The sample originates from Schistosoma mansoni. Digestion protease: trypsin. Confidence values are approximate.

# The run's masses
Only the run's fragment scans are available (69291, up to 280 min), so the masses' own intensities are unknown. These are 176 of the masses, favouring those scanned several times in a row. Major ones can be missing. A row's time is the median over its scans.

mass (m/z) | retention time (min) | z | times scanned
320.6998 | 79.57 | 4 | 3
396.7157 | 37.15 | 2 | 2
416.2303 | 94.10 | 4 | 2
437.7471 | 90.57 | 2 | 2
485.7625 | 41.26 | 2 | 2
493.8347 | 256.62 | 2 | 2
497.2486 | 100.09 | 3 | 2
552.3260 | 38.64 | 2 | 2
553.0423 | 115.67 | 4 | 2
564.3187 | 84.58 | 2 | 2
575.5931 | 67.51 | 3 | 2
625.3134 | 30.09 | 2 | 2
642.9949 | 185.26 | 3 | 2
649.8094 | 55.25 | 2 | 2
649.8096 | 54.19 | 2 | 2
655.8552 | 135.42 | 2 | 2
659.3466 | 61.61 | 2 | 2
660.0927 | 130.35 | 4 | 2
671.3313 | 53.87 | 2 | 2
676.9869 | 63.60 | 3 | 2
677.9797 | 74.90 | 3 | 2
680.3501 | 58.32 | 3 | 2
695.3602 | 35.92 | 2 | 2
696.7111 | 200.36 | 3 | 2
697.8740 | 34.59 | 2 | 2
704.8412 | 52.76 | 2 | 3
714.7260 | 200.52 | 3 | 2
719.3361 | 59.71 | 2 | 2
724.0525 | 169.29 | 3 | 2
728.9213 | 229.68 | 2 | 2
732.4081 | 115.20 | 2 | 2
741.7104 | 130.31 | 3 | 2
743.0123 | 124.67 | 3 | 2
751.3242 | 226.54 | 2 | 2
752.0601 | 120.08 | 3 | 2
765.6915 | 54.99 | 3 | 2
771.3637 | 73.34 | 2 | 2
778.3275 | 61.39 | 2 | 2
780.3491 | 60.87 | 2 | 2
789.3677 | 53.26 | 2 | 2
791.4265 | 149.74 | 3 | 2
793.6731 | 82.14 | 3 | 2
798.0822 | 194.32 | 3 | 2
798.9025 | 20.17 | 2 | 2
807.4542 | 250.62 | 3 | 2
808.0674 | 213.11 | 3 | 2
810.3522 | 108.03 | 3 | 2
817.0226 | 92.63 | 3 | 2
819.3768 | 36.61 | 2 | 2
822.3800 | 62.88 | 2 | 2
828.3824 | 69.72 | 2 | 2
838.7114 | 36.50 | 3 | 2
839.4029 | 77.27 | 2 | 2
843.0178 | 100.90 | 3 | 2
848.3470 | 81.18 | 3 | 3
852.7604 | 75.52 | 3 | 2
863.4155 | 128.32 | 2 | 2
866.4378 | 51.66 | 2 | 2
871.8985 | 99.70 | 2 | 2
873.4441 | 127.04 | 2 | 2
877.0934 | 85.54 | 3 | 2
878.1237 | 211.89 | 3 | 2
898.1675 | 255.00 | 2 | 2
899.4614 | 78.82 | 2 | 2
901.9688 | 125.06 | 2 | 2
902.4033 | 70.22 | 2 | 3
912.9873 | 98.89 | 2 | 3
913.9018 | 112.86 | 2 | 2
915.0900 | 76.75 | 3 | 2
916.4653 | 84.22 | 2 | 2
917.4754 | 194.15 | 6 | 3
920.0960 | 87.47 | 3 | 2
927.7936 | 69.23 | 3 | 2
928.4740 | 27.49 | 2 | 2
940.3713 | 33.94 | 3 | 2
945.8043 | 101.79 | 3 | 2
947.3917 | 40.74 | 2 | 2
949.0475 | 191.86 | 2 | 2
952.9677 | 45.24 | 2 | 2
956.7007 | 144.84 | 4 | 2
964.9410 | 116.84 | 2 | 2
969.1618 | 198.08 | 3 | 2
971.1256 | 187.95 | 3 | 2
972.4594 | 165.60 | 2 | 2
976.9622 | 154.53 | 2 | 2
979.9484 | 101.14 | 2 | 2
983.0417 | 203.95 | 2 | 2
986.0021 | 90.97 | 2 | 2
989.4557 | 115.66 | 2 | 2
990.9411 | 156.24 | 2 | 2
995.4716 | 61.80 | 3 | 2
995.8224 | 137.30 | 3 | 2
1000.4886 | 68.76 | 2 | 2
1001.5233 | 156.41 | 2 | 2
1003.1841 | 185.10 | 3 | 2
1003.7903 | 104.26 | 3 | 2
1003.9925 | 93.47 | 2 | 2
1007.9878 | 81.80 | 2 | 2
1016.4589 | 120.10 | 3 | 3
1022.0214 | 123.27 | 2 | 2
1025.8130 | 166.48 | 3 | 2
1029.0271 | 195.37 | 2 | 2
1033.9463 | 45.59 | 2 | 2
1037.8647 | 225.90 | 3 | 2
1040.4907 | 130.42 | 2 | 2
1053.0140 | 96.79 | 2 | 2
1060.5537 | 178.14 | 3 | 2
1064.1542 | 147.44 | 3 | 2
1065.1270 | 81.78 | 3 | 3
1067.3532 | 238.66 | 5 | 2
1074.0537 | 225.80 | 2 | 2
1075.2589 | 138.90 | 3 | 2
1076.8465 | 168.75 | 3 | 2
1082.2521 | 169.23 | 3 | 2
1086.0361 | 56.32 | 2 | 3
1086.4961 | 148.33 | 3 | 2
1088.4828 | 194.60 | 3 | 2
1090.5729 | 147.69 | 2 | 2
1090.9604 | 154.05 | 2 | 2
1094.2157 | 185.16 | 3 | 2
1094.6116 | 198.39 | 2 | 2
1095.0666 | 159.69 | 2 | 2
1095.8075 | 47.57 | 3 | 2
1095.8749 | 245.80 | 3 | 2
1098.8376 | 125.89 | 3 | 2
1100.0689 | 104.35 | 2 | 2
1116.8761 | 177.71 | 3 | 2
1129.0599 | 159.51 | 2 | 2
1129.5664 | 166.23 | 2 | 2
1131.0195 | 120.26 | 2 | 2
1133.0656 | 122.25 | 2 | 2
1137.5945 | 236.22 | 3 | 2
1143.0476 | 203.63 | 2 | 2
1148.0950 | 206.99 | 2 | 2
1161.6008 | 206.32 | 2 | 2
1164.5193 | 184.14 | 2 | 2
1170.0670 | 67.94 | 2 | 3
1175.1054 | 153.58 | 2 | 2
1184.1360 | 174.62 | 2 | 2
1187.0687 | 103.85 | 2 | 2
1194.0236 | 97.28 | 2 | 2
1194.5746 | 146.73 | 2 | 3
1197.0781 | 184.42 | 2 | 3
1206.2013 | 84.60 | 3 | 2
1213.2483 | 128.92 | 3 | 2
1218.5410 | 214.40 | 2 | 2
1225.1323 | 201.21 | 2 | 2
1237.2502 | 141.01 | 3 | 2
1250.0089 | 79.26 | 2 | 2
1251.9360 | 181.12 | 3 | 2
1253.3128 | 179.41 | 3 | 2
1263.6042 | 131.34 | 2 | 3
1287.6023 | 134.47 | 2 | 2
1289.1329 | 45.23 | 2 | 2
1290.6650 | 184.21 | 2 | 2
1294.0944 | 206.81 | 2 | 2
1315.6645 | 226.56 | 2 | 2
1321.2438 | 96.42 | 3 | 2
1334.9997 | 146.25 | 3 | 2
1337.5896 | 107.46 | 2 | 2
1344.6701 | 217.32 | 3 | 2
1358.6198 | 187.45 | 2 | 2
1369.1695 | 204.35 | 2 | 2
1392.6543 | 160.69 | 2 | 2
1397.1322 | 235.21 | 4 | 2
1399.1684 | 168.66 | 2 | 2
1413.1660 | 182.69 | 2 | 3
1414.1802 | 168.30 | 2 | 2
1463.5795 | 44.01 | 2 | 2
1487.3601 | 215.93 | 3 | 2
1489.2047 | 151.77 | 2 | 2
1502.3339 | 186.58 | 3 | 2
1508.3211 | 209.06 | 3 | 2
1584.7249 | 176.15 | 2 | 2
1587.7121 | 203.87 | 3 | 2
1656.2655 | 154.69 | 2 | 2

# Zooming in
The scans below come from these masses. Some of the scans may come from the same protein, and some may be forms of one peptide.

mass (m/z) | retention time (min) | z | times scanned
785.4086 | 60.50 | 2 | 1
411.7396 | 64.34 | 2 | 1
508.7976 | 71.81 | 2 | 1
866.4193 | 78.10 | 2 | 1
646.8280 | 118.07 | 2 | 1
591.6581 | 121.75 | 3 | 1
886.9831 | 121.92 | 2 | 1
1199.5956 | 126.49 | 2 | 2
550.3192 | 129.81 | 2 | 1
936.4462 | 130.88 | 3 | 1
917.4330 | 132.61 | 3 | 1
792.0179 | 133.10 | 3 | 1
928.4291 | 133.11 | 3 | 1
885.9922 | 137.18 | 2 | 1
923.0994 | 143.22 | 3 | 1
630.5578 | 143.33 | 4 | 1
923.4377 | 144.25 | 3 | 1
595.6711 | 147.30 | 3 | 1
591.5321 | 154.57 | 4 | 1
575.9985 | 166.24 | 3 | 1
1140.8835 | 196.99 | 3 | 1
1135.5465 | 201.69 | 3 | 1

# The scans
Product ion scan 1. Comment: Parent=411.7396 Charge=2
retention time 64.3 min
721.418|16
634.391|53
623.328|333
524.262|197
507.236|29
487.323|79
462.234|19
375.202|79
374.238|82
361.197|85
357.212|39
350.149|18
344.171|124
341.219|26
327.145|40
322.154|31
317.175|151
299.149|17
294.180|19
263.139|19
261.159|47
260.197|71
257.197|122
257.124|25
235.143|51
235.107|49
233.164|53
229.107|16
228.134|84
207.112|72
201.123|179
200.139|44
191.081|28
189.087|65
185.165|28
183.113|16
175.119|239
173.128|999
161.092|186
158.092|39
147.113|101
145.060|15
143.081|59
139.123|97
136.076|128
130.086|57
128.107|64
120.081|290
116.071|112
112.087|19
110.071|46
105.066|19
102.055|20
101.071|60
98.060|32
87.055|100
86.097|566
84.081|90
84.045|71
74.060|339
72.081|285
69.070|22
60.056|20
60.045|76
Peak assignments: {"y1": 147.113, "y2": 260.197, "y3": 374.238, "y4": 487.323, "y5": 634.391, "y6": 721.418, "b2": 189.087, "y1-17": 130.086, "y3-17": 357.212, "a1": 74.060, "a2": 161.092, "LNL internal": 341.219, "FLN internal": 375.202, "SFLN internal": 462.234, "S immonium": 60.045, "K-17 immonium": 84.081, "L/I immonium": 86.097, "N immonium": 87.055, "F immonium": 120.081}
Leading candidate: TSFLNLK
Reliability: 99%

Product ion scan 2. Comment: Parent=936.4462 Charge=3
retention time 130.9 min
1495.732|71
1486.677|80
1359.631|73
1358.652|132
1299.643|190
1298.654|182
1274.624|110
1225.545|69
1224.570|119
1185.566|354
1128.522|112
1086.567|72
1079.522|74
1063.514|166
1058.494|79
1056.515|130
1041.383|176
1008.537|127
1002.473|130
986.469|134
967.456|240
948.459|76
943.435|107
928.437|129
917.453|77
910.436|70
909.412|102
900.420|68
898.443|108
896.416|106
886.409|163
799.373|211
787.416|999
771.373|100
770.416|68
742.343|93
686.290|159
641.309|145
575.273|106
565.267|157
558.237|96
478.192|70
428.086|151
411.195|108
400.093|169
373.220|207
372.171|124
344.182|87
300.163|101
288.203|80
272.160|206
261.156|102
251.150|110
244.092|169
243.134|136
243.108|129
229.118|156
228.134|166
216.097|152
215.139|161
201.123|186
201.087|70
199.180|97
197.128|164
Peak assignments: {"y7": 787.416, "y9": 1063.514, "b3": 372.171, "b4": 558.237, "b5": 686.290, "b6": 799.373, "b7": 886.409, "b9": 1056.515, "b10": 1185.566, "b11": 1298.654, "y8-18": 898.443, "y23-18^2+": 1359.631, "b8-18": 967.456, "b11-17^2+": 641.309, "b13-18": 1495.732, "EIT internal": 344.182}
Leading candidate: AYHE[Carbamidomethyl]QLSVAEITNAC[Carbamidomethyl]FEPANQMVK
Reliability: 30%
Other candidates: AYH[Carbamidomethyl]EQLSVAEITNAC[Carbamidomethyl]FEPANQMVK, 5%; anything else, 65%

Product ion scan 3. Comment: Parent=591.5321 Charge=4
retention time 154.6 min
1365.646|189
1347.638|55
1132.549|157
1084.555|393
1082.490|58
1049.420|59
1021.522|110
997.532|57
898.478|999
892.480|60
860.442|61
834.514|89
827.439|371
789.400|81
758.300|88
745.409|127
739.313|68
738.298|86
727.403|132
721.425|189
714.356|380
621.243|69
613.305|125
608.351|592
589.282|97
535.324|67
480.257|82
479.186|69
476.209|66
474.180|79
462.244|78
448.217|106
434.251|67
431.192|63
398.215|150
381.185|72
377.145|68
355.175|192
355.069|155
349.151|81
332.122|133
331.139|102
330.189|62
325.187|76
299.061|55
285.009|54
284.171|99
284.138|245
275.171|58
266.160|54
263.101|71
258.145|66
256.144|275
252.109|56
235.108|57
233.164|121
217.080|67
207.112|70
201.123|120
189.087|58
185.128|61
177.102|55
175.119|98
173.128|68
Peak assignments: {"y2": 284.171, "y3": 398.215, "y5": 608.351, "y6": 745.409, "y7": 892.480, "y8": 1021.522, "y11": 1365.646, "b5": 476.209, "b7": 738.298, "y2-18": 266.160, "y3-17": 381.185, "y9-17": 1132.549, "y11-18": 1347.638, "a5": 448.217, "PIN internal": 325.187, "GDGF internal": 377.145, "HPIN internal": 462.244, "SEQE internal": 474.180}
Leading candidate: VGDGFFDLFSEQEFHPINHK
Reliability: 90%

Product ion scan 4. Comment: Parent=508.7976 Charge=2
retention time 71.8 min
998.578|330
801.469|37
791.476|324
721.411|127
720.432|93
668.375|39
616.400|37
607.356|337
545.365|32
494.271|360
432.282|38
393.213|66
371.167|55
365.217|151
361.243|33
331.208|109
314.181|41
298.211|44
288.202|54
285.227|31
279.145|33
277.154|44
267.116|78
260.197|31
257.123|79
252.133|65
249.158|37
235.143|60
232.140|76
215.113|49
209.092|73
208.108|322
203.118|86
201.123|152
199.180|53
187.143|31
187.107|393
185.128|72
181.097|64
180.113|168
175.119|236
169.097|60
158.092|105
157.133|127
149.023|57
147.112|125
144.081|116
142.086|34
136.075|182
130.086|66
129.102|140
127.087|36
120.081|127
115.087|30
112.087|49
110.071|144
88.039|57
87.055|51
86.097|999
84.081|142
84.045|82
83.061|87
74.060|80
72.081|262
Peak assignments: {"y1": 175.119, "y2": 232.140, "y3": 331.208, "y4": 494.271, "y5": 607.356, "y6": 720.432, "y7": 791.476, "y1-17": 158.092, "y2-17": 215.113, "y3-17": 314.181, "b2-18": 208.108, "b2-17": 209.092, "b3-18": 279.145, "b4-17": 393.213, "b6-18": 668.375, "AL-28 internal": 157.133, "PA internal": 169.097, "AL internal": 185.128, "LY-28 internal": 249.158, "LY internal": 277.154, "ALL internal": 298.211, "V immonium": 72.081, "Q-17 immonium": 84.045, "L/I immonium": 86.097, "R-17 immonium": 112.087, "Y immonium": 136.075}
Leading candidate: QPALLYVGR
Reliability: 99%

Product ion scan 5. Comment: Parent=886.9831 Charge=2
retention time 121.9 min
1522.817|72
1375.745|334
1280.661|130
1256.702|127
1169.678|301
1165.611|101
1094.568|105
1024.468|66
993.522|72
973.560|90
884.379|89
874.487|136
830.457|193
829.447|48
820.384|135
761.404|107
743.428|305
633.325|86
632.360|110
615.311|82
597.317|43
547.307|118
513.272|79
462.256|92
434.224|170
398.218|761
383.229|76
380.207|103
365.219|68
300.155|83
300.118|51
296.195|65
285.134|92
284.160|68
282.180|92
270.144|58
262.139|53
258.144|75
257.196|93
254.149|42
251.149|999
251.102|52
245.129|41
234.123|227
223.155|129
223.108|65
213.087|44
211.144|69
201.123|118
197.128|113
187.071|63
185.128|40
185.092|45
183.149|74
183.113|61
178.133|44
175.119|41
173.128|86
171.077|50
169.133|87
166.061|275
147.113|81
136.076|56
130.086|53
Peak assignments: {"y1": 147.113, "y4": 434.224, "y5": 547.307, "y7": 743.428, "y8": 830.457, "y9": 993.522, "y10": 1094.568, "y11": 1165.611, "y13": 1375.745, "y14": 1522.817, "b2": 251.149, "b3": 398.218, "y1-17": 130.086, "y2-18": 258.144, "b3-18": 380.207, "a2": 223.155, "PV-28 internal": 169.133, "IS-28 internal": 173.128, "IS-18 internal": 183.113, "PL-28 internal": 183.149, "SP internal": 185.092, "LA internal": 185.128, "PV internal": 197.128, "IS internal": 201.123, "PL internal": 211.144, "YS-28 internal": 223.108, "FP internal": 245.129, "YS internal": 251.102, "PLA internal": 282.180, "SPV internal": 284.160, "HF internal": 285.134, "PLAT internal": 383.229, "PLATYS internal": 633.325, "Y immonium": 136.076}
Leading candidate: IHFPLATYSPVISAEK
Reliability: 99%

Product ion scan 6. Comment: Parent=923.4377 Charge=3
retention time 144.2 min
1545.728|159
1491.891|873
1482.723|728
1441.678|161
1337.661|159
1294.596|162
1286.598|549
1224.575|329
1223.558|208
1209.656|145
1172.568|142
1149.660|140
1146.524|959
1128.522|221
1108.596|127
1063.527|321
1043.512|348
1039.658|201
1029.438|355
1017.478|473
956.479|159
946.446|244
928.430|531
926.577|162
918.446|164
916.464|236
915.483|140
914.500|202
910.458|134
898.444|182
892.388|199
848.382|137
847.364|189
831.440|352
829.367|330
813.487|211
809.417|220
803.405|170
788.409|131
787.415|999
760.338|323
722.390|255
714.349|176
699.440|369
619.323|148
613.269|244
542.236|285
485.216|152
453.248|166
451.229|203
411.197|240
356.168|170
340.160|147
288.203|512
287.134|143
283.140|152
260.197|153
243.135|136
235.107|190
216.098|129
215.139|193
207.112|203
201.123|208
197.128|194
Peak assignments: {"y5": 619.323, "y7": 787.415, "y8": 916.464, "y9": 1063.527, "y10": 1223.558, "y11": 1294.596, "b3": 356.168, "b4": 485.216, "b5": 613.269, "b6": 760.338, "b7": 847.364, "b8": 946.446, "b9": 1017.478, "b10": 1146.524, "b14": 1545.728, "y8-18": 898.444, "b7-18": 829.367, "b8-18": 928.430, "b10-18": 1128.522, "a8": 918.446, "PAN internal": 283.140, "TNA internal": 287.134, "PANQ internal": 411.197, "FHEQ internal": 542.236}
Leading candidate: AFHEQFSVAEITNAC[Carbamidomethyl]FEPANQMVK
Reliability: 90%

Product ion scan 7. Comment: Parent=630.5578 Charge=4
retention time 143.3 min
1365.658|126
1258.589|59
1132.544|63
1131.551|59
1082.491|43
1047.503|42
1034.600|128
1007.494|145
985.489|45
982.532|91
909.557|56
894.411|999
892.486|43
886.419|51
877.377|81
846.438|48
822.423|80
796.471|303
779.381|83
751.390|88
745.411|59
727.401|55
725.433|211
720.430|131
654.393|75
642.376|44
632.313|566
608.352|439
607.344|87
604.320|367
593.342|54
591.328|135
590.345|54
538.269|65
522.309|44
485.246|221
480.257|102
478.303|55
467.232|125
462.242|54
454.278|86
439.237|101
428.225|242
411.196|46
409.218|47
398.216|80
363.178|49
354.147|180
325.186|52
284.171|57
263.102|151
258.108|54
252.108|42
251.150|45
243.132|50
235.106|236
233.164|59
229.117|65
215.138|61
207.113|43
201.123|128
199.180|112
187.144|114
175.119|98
Relative to scan 3, the neutral mass is about 156.10 Da heavier. The peaks in common include that scan's y2, y3, y5, y6, y7 and y11. Shifted by that mass: that scan's b5 to 632.313 (b6 here), b7 to 894.411 (b8 here).
Peak assignments: {"y2": 284.171, "y3": 398.216, "y5": 608.352, "y6": 745.411, "y7": 892.486, "y11": 1365.658, "b4": 428.225, "b5": 485.246, "b6": 632.313, "b7": 779.381, "b8": 894.411, "b9": 1007.494, "y5-17": 591.328, "b4-17": 411.196, "b5-18": 467.232, "b8-17": 877.377, "a6": 604.320, "a7": 751.390, "DL-28 internal": 201.123, "FS-28 internal": 207.113, "DL internal": 229.117, "FS internal": 235.106, "NH internal": 252.108, "EQ internal": 258.108, "FD internal": 263.102, "PIN internal": 325.186, "HPIN internal": 462.242}
Leading candidate: RVGDGFFDLFSEQEFHPINHK
Reliability: 99%

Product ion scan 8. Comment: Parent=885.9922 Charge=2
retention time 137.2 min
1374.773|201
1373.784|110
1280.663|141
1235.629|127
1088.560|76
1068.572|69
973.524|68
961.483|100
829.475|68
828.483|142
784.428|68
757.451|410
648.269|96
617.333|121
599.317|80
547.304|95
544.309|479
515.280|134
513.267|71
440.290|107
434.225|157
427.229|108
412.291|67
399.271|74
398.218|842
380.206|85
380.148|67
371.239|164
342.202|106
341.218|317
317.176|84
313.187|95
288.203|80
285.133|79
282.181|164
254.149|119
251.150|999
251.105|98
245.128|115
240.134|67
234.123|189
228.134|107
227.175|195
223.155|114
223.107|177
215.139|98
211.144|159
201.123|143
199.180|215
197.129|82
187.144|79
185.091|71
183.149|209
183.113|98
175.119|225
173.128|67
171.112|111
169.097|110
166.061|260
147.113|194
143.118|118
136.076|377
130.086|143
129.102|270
Peak assignments: {"y1": 147.113, "y4": 434.225, "y5": 547.304, "y7": 757.451, "y8": 828.483, "y13": 1373.784, "b2": 251.150, "b3": 398.218, "y1-18": 129.102, "y1-17": 130.086, "y9-18": 973.524, "b3-18": 380.206, "a2": 223.155, "PLA internal": 282.181, "PLATYA internal": 617.333, "Y immonium": 136.076}
Leading candidate: IHFPLATYAPIISAEK
Reliability: 90%

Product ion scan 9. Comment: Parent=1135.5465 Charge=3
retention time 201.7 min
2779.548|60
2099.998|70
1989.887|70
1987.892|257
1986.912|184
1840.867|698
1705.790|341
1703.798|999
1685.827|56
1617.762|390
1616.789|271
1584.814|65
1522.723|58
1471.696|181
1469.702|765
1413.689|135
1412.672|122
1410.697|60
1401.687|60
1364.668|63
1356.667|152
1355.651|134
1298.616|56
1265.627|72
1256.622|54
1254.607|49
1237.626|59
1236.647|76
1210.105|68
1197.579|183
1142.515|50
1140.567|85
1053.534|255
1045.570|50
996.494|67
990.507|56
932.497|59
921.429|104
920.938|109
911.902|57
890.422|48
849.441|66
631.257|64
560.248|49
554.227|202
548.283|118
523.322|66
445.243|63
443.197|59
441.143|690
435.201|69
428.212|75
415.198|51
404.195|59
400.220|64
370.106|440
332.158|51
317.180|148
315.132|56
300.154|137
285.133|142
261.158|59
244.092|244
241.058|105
Peak assignments: {"y3": 435.201, "y4": 548.283, "y7": 849.441, "y9": 1053.534, "y10": 1140.567, "y11": 1197.579, "y12": 1298.616, "y13": 1355.651, "y14": 1412.672, "y15": 1469.702, "y16": 1616.789, "y17": 1703.798, "y18": 1840.867, "y18^2+": 920.938, "y19": 1987.892, "b3": 300.154, "b4": 428.212, "a4": 400.220, "DQ internal": 244.092, "FL internal": 261.158, "FH internal": 285.133, "SLLM internal": 445.243}
Leading candidate: LADQC[Carbamidomethyl]TGLQGFLLFHSFGGGTGSGFTSLLMER
Reliability: 45%
Other candidates: LADQC[Carbamidomethyl]TGLQGFLIFHSFGGGTGSGFTSLLMER, 45%

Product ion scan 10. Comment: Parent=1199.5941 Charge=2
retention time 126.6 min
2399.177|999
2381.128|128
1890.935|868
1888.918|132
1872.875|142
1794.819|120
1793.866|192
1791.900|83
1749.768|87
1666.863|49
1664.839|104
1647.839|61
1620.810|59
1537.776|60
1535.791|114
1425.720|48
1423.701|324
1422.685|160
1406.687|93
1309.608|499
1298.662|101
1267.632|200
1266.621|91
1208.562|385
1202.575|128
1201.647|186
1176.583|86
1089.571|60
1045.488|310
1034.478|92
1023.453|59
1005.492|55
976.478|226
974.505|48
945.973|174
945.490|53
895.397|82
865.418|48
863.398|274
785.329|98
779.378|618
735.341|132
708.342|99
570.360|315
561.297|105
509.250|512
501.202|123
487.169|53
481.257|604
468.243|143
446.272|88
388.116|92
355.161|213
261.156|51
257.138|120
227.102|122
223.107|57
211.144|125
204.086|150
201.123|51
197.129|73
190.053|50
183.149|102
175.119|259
Peak assignments: {"y1": 175.119, "y6": 708.342, "y7": 779.378, "y9": 1023.453, "y11": 1208.562, "y12": 1309.608, "y13": 1422.685, "y14": 1535.791, "b4": 509.250, "b6": 735.341, "b7": 863.398, "b8": 976.478, "b9": 1089.571, "y18-17^2+": 1005.492, "b3-17": 355.161, "a2": 197.129, "a4": 481.257, "PEQL internal": 468.243}
Leading candidate: [Gln->pyro-Glu]-QLFHPEQLITGKEDAANNYAR
Reliability: 99%

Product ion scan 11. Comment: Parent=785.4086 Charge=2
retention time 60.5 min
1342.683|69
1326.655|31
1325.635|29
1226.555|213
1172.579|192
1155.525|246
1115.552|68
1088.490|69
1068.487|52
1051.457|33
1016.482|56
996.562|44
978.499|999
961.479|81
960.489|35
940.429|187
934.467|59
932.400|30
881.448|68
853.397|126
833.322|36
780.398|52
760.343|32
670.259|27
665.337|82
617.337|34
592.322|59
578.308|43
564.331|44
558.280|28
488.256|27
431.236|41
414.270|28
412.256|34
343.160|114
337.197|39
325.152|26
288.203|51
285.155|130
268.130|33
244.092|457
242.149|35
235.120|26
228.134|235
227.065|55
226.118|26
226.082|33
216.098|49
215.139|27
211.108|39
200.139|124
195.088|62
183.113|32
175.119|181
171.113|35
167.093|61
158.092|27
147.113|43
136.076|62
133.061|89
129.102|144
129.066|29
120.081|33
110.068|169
Peak assignments: {"y1": 175.119, "y5": 617.337, "y6": 780.398, "y7": 881.448, "y8": 978.499, "y9": 1115.552, "y9^2+": 558.280, "y10": 1172.579, "y12": 1342.683, "b2": 228.134, "b3": 285.155, "b6": 592.322, "y1-17": 158.092, "y8-18": 960.489, "y8-17": 961.479, "b2-17": 211.108, "b3-17": 268.130, "a2": 200.139, "GH-28 internal": 167.093, "LG internal": 171.113, "GH internal": 195.088, "TN internal": 216.098, "HP internal": 235.120, "Y immonium": 136.076}
Leading candidate: NLGIGHPTYTNLNR
Reliability: 99%

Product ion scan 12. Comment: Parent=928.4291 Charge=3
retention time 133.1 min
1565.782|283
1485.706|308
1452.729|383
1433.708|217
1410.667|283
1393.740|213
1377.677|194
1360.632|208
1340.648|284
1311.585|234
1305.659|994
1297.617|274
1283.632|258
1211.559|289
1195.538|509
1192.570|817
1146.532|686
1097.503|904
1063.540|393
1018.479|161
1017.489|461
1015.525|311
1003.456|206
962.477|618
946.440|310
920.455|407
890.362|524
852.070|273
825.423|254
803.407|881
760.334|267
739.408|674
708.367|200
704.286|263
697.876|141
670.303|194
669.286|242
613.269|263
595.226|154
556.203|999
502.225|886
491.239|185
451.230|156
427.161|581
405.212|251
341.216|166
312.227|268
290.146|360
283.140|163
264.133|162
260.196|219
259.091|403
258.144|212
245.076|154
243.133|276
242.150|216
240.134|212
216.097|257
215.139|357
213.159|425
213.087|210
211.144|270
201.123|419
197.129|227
Peak assignments: {"y7": 803.407, "b5": 613.269, "b21^2+": 1195.538, "y7-64": 739.408, "y9-64": 1015.525, "b9-18^2+": 491.239}
Leading candidate: AFHEQLSVSEITNSC[Carbamidomethyl]FEPANQM[Oxidation]VK via the M+1 peak
Reliability: 35%
Other candidates: AFHEQLSVSEITN[Deamidated]SC[Carbamidomethyl]FEPANQM[Oxidation]VK, 15%; anything else, 50%

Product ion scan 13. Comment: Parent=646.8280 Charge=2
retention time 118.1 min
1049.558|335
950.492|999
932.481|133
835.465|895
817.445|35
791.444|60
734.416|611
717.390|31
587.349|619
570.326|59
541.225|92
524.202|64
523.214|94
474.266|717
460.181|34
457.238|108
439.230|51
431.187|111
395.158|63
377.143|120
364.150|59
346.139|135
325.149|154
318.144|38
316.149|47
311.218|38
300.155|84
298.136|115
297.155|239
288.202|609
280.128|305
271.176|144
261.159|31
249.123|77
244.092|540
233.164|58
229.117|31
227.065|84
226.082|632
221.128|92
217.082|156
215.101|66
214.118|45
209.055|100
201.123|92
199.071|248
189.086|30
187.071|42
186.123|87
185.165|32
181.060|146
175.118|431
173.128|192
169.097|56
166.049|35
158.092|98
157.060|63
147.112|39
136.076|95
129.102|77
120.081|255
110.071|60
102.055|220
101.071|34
Peak assignments: {"y1": 175.118, "y2": 288.202, "y4": 474.266, "y5": 587.349, "y6": 734.416, "y7": 835.465, "y8": 950.492, "y9": 1049.558, "b2": 244.092, "y1-17": 158.092, "y2-17": 271.176, "y4-17": 457.238, "y5-17": 570.326, "y6-17": 717.390, "y8-18": 932.481, "b2-18": 226.082, "b2-17": 227.065, "b3-18": 325.149, "b5-18": 541.225, "a1": 102.055, "NV-28 internal": 186.123, "GE internal": 187.071, "DT-28 internal": 189.086, "DT-18 internal": 199.071, "NV internal": 214.118, "VD internal": 215.101, "DT internal": 217.082, "TF-28 internal": 221.128, "FI-28 internal": 233.164, "TF internal": 249.123, "FI internal": 261.159, "IGE internal": 300.155, "VDT internal": 316.149, "DTF-18 internal": 346.139, "DTF internal": 364.150, "F immonium": 120.081}
Leading candidate: ENVDTFIGELR
Reliability: 99%

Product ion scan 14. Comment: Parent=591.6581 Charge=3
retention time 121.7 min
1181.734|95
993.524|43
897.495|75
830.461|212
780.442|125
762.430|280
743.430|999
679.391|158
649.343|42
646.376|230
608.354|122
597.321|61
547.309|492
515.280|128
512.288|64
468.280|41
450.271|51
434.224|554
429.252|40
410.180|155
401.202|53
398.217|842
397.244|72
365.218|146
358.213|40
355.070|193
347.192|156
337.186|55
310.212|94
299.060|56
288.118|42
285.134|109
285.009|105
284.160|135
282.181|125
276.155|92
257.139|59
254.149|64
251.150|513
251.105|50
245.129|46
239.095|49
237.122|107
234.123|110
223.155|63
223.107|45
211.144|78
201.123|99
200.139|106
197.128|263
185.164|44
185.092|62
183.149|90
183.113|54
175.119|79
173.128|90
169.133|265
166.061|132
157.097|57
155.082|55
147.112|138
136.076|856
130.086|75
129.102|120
Same neutral mass as scan 5, at another charge and at about the same time. Shared peaks include scan 5's b2, b3, y1, y4, y5, y7, y8 and y9.
Peak assignments: {"y1": 147.112, "y2": 276.155, "y3": 347.192, "y4": 434.224, "y5": 547.309, "y6": 646.376, "y7": 743.430, "y8": 830.461, "y9": 993.524, "b2": 251.150, "b3": 398.217, "b5": 608.354, "b6": 679.391, "b7": 780.442, "y1-18": 129.102, "y1-17": 130.086, "b7-18": 762.430, "a2": 223.155, "SP-28 internal": 157.097, "PV-28 internal": 169.133, "IS-28 internal": 173.128, "IS-18 internal": 183.113, "PL-28 internal": 183.149, "SP internal": 185.092, "PV internal": 197.128, "IS internal": 201.123, "PL internal": 211.144, "FP internal": 245.129, "HF-28 internal": 257.139, "PLA internal": 282.181, "SPV internal": 284.160, "HF internal": 285.134, "SAE internal": 288.118, "PVI internal": 310.212, "FPL internal": 358.213, "SPVI internal": 397.244, "ISAE internal": 401.202, "FPLA internal": 429.252, "PVISA internal": 468.280, "PVISAE internal": 597.321, "Y immonium": 136.076}
Leading candidate: IHFPLATYSPVISAEK
Reliability: 99%

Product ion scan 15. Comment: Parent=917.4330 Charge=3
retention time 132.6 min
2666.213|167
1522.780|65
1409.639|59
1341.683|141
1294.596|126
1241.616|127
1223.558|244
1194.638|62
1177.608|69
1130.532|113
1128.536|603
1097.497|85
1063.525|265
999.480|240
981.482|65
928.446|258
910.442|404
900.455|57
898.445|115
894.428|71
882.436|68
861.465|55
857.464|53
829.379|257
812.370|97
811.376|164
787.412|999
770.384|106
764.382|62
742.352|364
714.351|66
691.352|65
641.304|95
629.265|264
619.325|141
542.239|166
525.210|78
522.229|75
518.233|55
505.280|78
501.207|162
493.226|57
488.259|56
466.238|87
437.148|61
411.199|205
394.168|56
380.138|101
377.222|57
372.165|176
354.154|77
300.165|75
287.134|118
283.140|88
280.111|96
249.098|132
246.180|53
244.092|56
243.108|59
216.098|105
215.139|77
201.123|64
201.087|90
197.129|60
Peak assignments: {"y2": 246.180, "y3": 377.222, "y4": 505.280, "y5": 619.325, "y7": 787.412, "y9": 1063.525, "y10": 1223.558, "y11": 1294.596, "b3": 372.165, "b4": 501.207, "b5": 629.265, "b6": 742.352, "b7": 829.379, "b8": 928.446, "b9": 999.480, "b10": 1128.536, "b11": 1241.616, "b14^2+": 764.382, "y4-17": 488.259, "y7-17": 770.384, "y8-18": 898.445, "b3-18": 354.154, "b7-18": 811.376, "b7-17": 812.370, "b8-18": 910.442, "b9-18": 981.482, "a6": 714.351, "a8": 900.455, "IT-18 internal": 197.129, "AE internal": 201.087, "LS internal": 201.123, "IT internal": 215.139, "TN internal": 216.098, "NQ internal": 243.108, "PAN internal": 283.140, "TNA internal": 287.134, "PANQ internal": 411.199, "C[Carbamidomethyl]FE internal": 437.148, "PANQM internal": 542.239, "PANQMV internal": 641.304}
Leading candidate: AYHEQLSVAEITNAC[Carbamidomethyl]FEPANQMVK
Reliability: 99%

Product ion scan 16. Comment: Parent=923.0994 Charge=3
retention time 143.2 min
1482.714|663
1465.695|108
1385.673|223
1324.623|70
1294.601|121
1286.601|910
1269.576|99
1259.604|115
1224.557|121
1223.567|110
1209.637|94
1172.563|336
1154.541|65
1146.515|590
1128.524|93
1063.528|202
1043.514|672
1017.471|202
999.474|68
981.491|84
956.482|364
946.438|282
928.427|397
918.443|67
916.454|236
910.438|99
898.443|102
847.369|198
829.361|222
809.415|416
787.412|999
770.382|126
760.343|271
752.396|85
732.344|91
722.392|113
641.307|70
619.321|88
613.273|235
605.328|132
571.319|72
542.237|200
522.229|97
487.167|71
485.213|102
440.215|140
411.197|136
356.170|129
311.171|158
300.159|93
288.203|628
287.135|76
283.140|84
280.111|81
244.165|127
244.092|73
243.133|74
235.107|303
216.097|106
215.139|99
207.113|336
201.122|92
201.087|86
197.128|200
Peak assignments: {"y5": 619.321, "y7": 787.412, "y8": 916.454, "y9": 1063.528, "y10": 1223.567, "b3": 356.170, "b4": 485.213, "b5": 613.273, "b9": 999.474, "b10": 1128.524, "y7-17": 770.382, "y8-18": 898.443, "b9-18": 981.491}
Leading candidate: AFHEQLSVSEITNSC[Carbamidomethyl]FEPANQMVK via the M+1 peak
Reliability: 75%
Other candidates: AFHEQLSVSEITN[Deamidated]SC[Carbamidomethyl]FEPANQMVK, 10%

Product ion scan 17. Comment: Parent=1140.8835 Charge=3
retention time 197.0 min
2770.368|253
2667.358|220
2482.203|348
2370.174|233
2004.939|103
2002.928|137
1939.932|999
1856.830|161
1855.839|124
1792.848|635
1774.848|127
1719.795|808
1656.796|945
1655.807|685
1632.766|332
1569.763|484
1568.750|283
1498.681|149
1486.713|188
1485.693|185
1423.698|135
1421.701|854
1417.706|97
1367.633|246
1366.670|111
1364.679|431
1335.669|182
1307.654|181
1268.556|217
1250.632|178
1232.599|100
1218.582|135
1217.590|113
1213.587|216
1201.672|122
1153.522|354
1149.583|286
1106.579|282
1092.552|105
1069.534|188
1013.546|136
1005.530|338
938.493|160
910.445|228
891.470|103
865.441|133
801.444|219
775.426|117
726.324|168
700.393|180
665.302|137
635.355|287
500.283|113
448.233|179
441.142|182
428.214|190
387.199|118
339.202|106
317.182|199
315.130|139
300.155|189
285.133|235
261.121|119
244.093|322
Peak assignments: {"y7": 865.441, "y9": 1069.534, "y11": 1213.587, "y15": 1485.693, "y16": 1632.766, "y17": 1719.795, "y18": 1856.830, "y23^2+": 1217.590, "y26^2+": 1366.670, "b3": 300.155, "b4": 428.214, "b13": 1417.706, "y3-64": 387.199, "y4-64": 500.283, "y6-64": 700.393, "y7-64": 801.444, "y9-64": 1005.530, "y11-64": 1149.583, "y12-64": 1250.632, "y13-64": 1307.654, "y14-64": 1364.679, "y15-64": 1421.701, "y17-64": 1655.807, "y18-64": 1792.848, "y19-64": 1939.932, "y23-64": 2370.174, "y17-64 isotope": 1656.796}
Leading candidate: LADQC[Carbamidomethyl]TGLQGFLLFHSFGGGTGSGFTSLLM[Oxidation]ER
Reliability: 45%
Other candidates: LADQC[Carbamidomethyl]TGLQGFLIFHSFGGGTGSGFTSLLM[Oxidation]ER, 45%

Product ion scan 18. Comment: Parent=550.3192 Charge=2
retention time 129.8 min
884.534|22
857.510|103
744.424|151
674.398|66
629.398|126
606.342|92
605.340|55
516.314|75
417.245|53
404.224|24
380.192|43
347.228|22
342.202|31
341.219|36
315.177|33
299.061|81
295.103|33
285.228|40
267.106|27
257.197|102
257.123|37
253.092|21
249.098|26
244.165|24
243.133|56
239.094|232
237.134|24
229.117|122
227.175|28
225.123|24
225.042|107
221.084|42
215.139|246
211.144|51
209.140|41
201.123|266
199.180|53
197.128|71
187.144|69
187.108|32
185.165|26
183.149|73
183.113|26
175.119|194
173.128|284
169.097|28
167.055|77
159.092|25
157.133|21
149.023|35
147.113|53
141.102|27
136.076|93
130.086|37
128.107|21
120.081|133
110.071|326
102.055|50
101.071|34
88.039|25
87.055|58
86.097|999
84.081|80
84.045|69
Peak assignments: {"y1": 175.119, "y3": 417.245, "y4": 516.314, "y5": 629.398, "y6": 744.424, "y7": 857.510, "b2": 243.133, "b2-18": 225.123, "a1": 102.055, "a2": 215.139, "IID internal": 342.202, "E-18 immonium": 84.045, "L/I immonium": 86.097, "D immonium": 88.039}
Leading candidate: EIIDLVLER
Reliability: 99%

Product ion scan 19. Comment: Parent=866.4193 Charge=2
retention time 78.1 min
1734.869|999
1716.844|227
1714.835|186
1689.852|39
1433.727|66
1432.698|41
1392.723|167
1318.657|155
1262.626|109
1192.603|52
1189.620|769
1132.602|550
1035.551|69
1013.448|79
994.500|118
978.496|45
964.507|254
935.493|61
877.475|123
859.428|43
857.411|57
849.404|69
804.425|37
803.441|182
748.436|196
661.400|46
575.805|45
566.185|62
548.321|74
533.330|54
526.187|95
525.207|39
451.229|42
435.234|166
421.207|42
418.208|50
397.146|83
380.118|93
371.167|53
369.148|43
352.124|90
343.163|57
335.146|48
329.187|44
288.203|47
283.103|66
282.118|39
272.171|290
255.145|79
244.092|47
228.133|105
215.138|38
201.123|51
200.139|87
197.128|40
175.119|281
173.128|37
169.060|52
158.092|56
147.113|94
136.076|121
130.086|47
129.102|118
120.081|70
Peak assignments: {"y1": 175.119, "y2": 272.171, "y3": 435.234, "y4": 548.321, "y5": 661.400, "y6": 748.436, "y7": 877.475, "y8": 964.507, "y9": 1035.551, "y10": 1132.602, "y11": 1189.620, "y12": 1318.657, "y13": 1432.698, "y2-17": 255.145, "y3-17": 418.208, "b2-17": 169.060, "b3-18": 282.118, "b3-17": 283.103, "b4-17": 397.146, "b5-18": 525.207, "b5-17": 526.187, "a2": 158.092, "p-18^2+": 857.411, "SL-28 internal": 173.128, "SL internal": 201.123, "NE internal": 244.092, "Y immonium": 136.076}
Leading candidate: QGNNEGPASESLLYPR
Reliability: 99%

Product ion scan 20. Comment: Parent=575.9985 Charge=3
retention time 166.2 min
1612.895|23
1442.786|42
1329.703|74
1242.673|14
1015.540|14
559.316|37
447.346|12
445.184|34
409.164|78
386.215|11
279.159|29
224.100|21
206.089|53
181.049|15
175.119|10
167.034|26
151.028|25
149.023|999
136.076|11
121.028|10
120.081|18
Peak assignments: {"y1": 175.119, "y4": 386.215, "y9": 1015.540, "y11": 1242.673, "y12": 1329.703, "y13": 1442.786, "y15": 1612.895}
Leading candidate: LGLLSNLLSC[Carbamidomethyl]LRPGGR
Reliability: 90%

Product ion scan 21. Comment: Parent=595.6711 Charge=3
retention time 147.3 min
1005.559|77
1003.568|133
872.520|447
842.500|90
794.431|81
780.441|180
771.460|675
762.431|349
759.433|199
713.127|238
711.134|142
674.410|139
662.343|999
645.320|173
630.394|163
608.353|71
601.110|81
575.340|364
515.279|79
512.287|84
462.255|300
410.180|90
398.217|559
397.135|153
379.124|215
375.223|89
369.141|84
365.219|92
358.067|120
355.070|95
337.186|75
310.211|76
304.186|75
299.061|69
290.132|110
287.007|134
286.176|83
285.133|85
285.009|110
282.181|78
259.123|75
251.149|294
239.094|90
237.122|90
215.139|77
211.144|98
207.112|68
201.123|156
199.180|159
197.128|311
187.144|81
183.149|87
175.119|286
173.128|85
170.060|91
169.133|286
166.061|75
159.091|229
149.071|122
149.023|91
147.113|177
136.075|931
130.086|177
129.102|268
Against scan 8, this peptide measures about 14.02 Da heavier. Recurring here: that scan's b2, b3 and y1. Moved by the same mass: that scan's y7 to 771.460, y8 to 842.500.
Peak assignments: {"y1": 147.113, "y6": 674.410, "y7": 771.460, "y8": 842.500, "y9": 1005.559, "y14^3+": 512.287, "b2": 251.149, "b3": 398.217, "b5": 608.353, "b7": 780.441, "y1-18": 129.102, "y1-17": 130.086, "b7-18": 762.431, "PLA internal": 282.181, "LAT internal": 286.176, "Y immonium": 136.075}
Leading candidate: IHFPLATYAPIISAE[Methyl]K
Reliability: 85%
Other candidates: anything else, 15%

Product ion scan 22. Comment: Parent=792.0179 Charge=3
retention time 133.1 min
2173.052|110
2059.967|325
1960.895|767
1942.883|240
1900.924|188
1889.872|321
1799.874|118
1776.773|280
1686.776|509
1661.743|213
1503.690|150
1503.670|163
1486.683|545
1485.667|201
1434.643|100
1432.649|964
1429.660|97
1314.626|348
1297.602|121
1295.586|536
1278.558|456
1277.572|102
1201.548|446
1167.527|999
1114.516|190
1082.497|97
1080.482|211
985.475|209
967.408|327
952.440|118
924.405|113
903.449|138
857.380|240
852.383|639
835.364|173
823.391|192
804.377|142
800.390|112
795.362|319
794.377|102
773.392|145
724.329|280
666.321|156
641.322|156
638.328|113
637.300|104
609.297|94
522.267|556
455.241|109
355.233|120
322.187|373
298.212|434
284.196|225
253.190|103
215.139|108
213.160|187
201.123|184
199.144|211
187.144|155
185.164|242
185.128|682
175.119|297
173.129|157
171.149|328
Peak assignments: {"y1": 175.119, "y7": 823.391, "y8": 952.440, "b4": 455.241, "b5": 641.322, "b6": 804.377, "b7": 903.449}
Leading candidate: AFVHWYVGEGM[Oxidation]EEGE[Methyl]FTEAR
Reliability: 20%
Other candidates: AFVHWYVGEGM[Oxidation]EEGEFTE[Methyl]AR, 20%; anything else, 60%

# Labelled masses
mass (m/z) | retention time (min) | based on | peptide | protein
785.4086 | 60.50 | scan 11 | NLGIGHPTYTNLNR | a variant or close relative of sat1
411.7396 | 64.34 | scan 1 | TSFLNLK | MEG-8 family (G4VCW5)
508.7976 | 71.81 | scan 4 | QPALLYVGR | GTP1
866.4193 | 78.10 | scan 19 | QGNNEGPASESLLYPR | GTP1
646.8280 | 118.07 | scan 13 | ENVDTFIGELR | GTP1
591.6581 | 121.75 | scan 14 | IHFPLATYSPVISAEK | a variant or close relative of sat1
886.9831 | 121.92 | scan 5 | IHFPLATYSPVISAEK | a variant or close relative of sat1
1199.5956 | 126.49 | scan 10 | [Gln->pyro-Glu]-QLFHPEQLITGKEDAANNYAR | sat1
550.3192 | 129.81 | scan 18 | EIIDLVLER | a variant or close relative of sat1
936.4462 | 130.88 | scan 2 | AYHE[Carbamidomethyl]QLSVAEITNAC[Carbamidomethyl]FEPANQMVK (only a guess) | sat1, if the peptide is right
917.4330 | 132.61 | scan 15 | AYHEQLSVAEITNAC[Carbamidomethyl]FEPANQMVK | sat1
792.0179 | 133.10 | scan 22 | AFVHWYVGEGM[Oxidation]EEGE[Methyl]FTEAR (only a guess) | a variant or close relative of sat1, if the peptide is right
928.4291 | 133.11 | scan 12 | AFHEQLSVSEITNSC[Carbamidomethyl]FEPANQM[Oxidation]VK via the M+1 peak (only a guess) | a variant or close relative of sat1, if the peptide is right
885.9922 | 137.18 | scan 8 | IHFPLATYAPIISAEK | a variant or close relative of sat1
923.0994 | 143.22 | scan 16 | AFHEQLSVSEITNSC[Carbamidomethyl]FEPANQMVK via the M+1 peak (uncertain) | a variant or close relative of sat1
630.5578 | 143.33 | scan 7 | RVGDGFFDLFSEQEFHPINHK | MEG-8 family (G4VCW5)
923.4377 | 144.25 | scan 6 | AFHEQFSVAEITNAC[Carbamidomethyl]FEPANQMVK | a variant or close relative of sat1
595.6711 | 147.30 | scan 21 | IHFPLATYAPIISAE[Methyl]K | a variant or close relative of sat1
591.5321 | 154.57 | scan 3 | VGDGFFDLFSEQEFHPINHK | MEG-8 family (G4VCW5)
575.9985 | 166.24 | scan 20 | LGLLSNLLSC[Carbamidomethyl]LRPGGR | Smp_207000
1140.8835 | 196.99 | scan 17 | LADQC[Carbamidomethyl]TGLQGFLLFHSFGGGTGSGFTSLLM[Oxidation]ER (I or L uncertain) | sat1
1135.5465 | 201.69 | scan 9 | LADQC[Carbamidomethyl]TGLQGFLLFHSFGGGTGSGFTSLLMER (I or L uncertain) | sat1

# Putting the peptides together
- Scans 1, 3 and 7: 3 peptides of MEG-8 family (G4VCW5). These scans cover residues 141-161 and 173-179 of its 188 residues.
- Scans 4, 13 and 19: 3 peptides of Glucose transport protein (GTP1, Q26579). These scans cover residues 116-124, 233-243 and 497-512 of its 521 residues.
- Scans 5, 6, 8, 9, 10, 11, 14, 15, 16, 17, 18 and 21: 9 peptides of Tubulin alpha chain (sat1, Q26595) or of its close relatives. Scans 2, 12 and 22 may belong here too.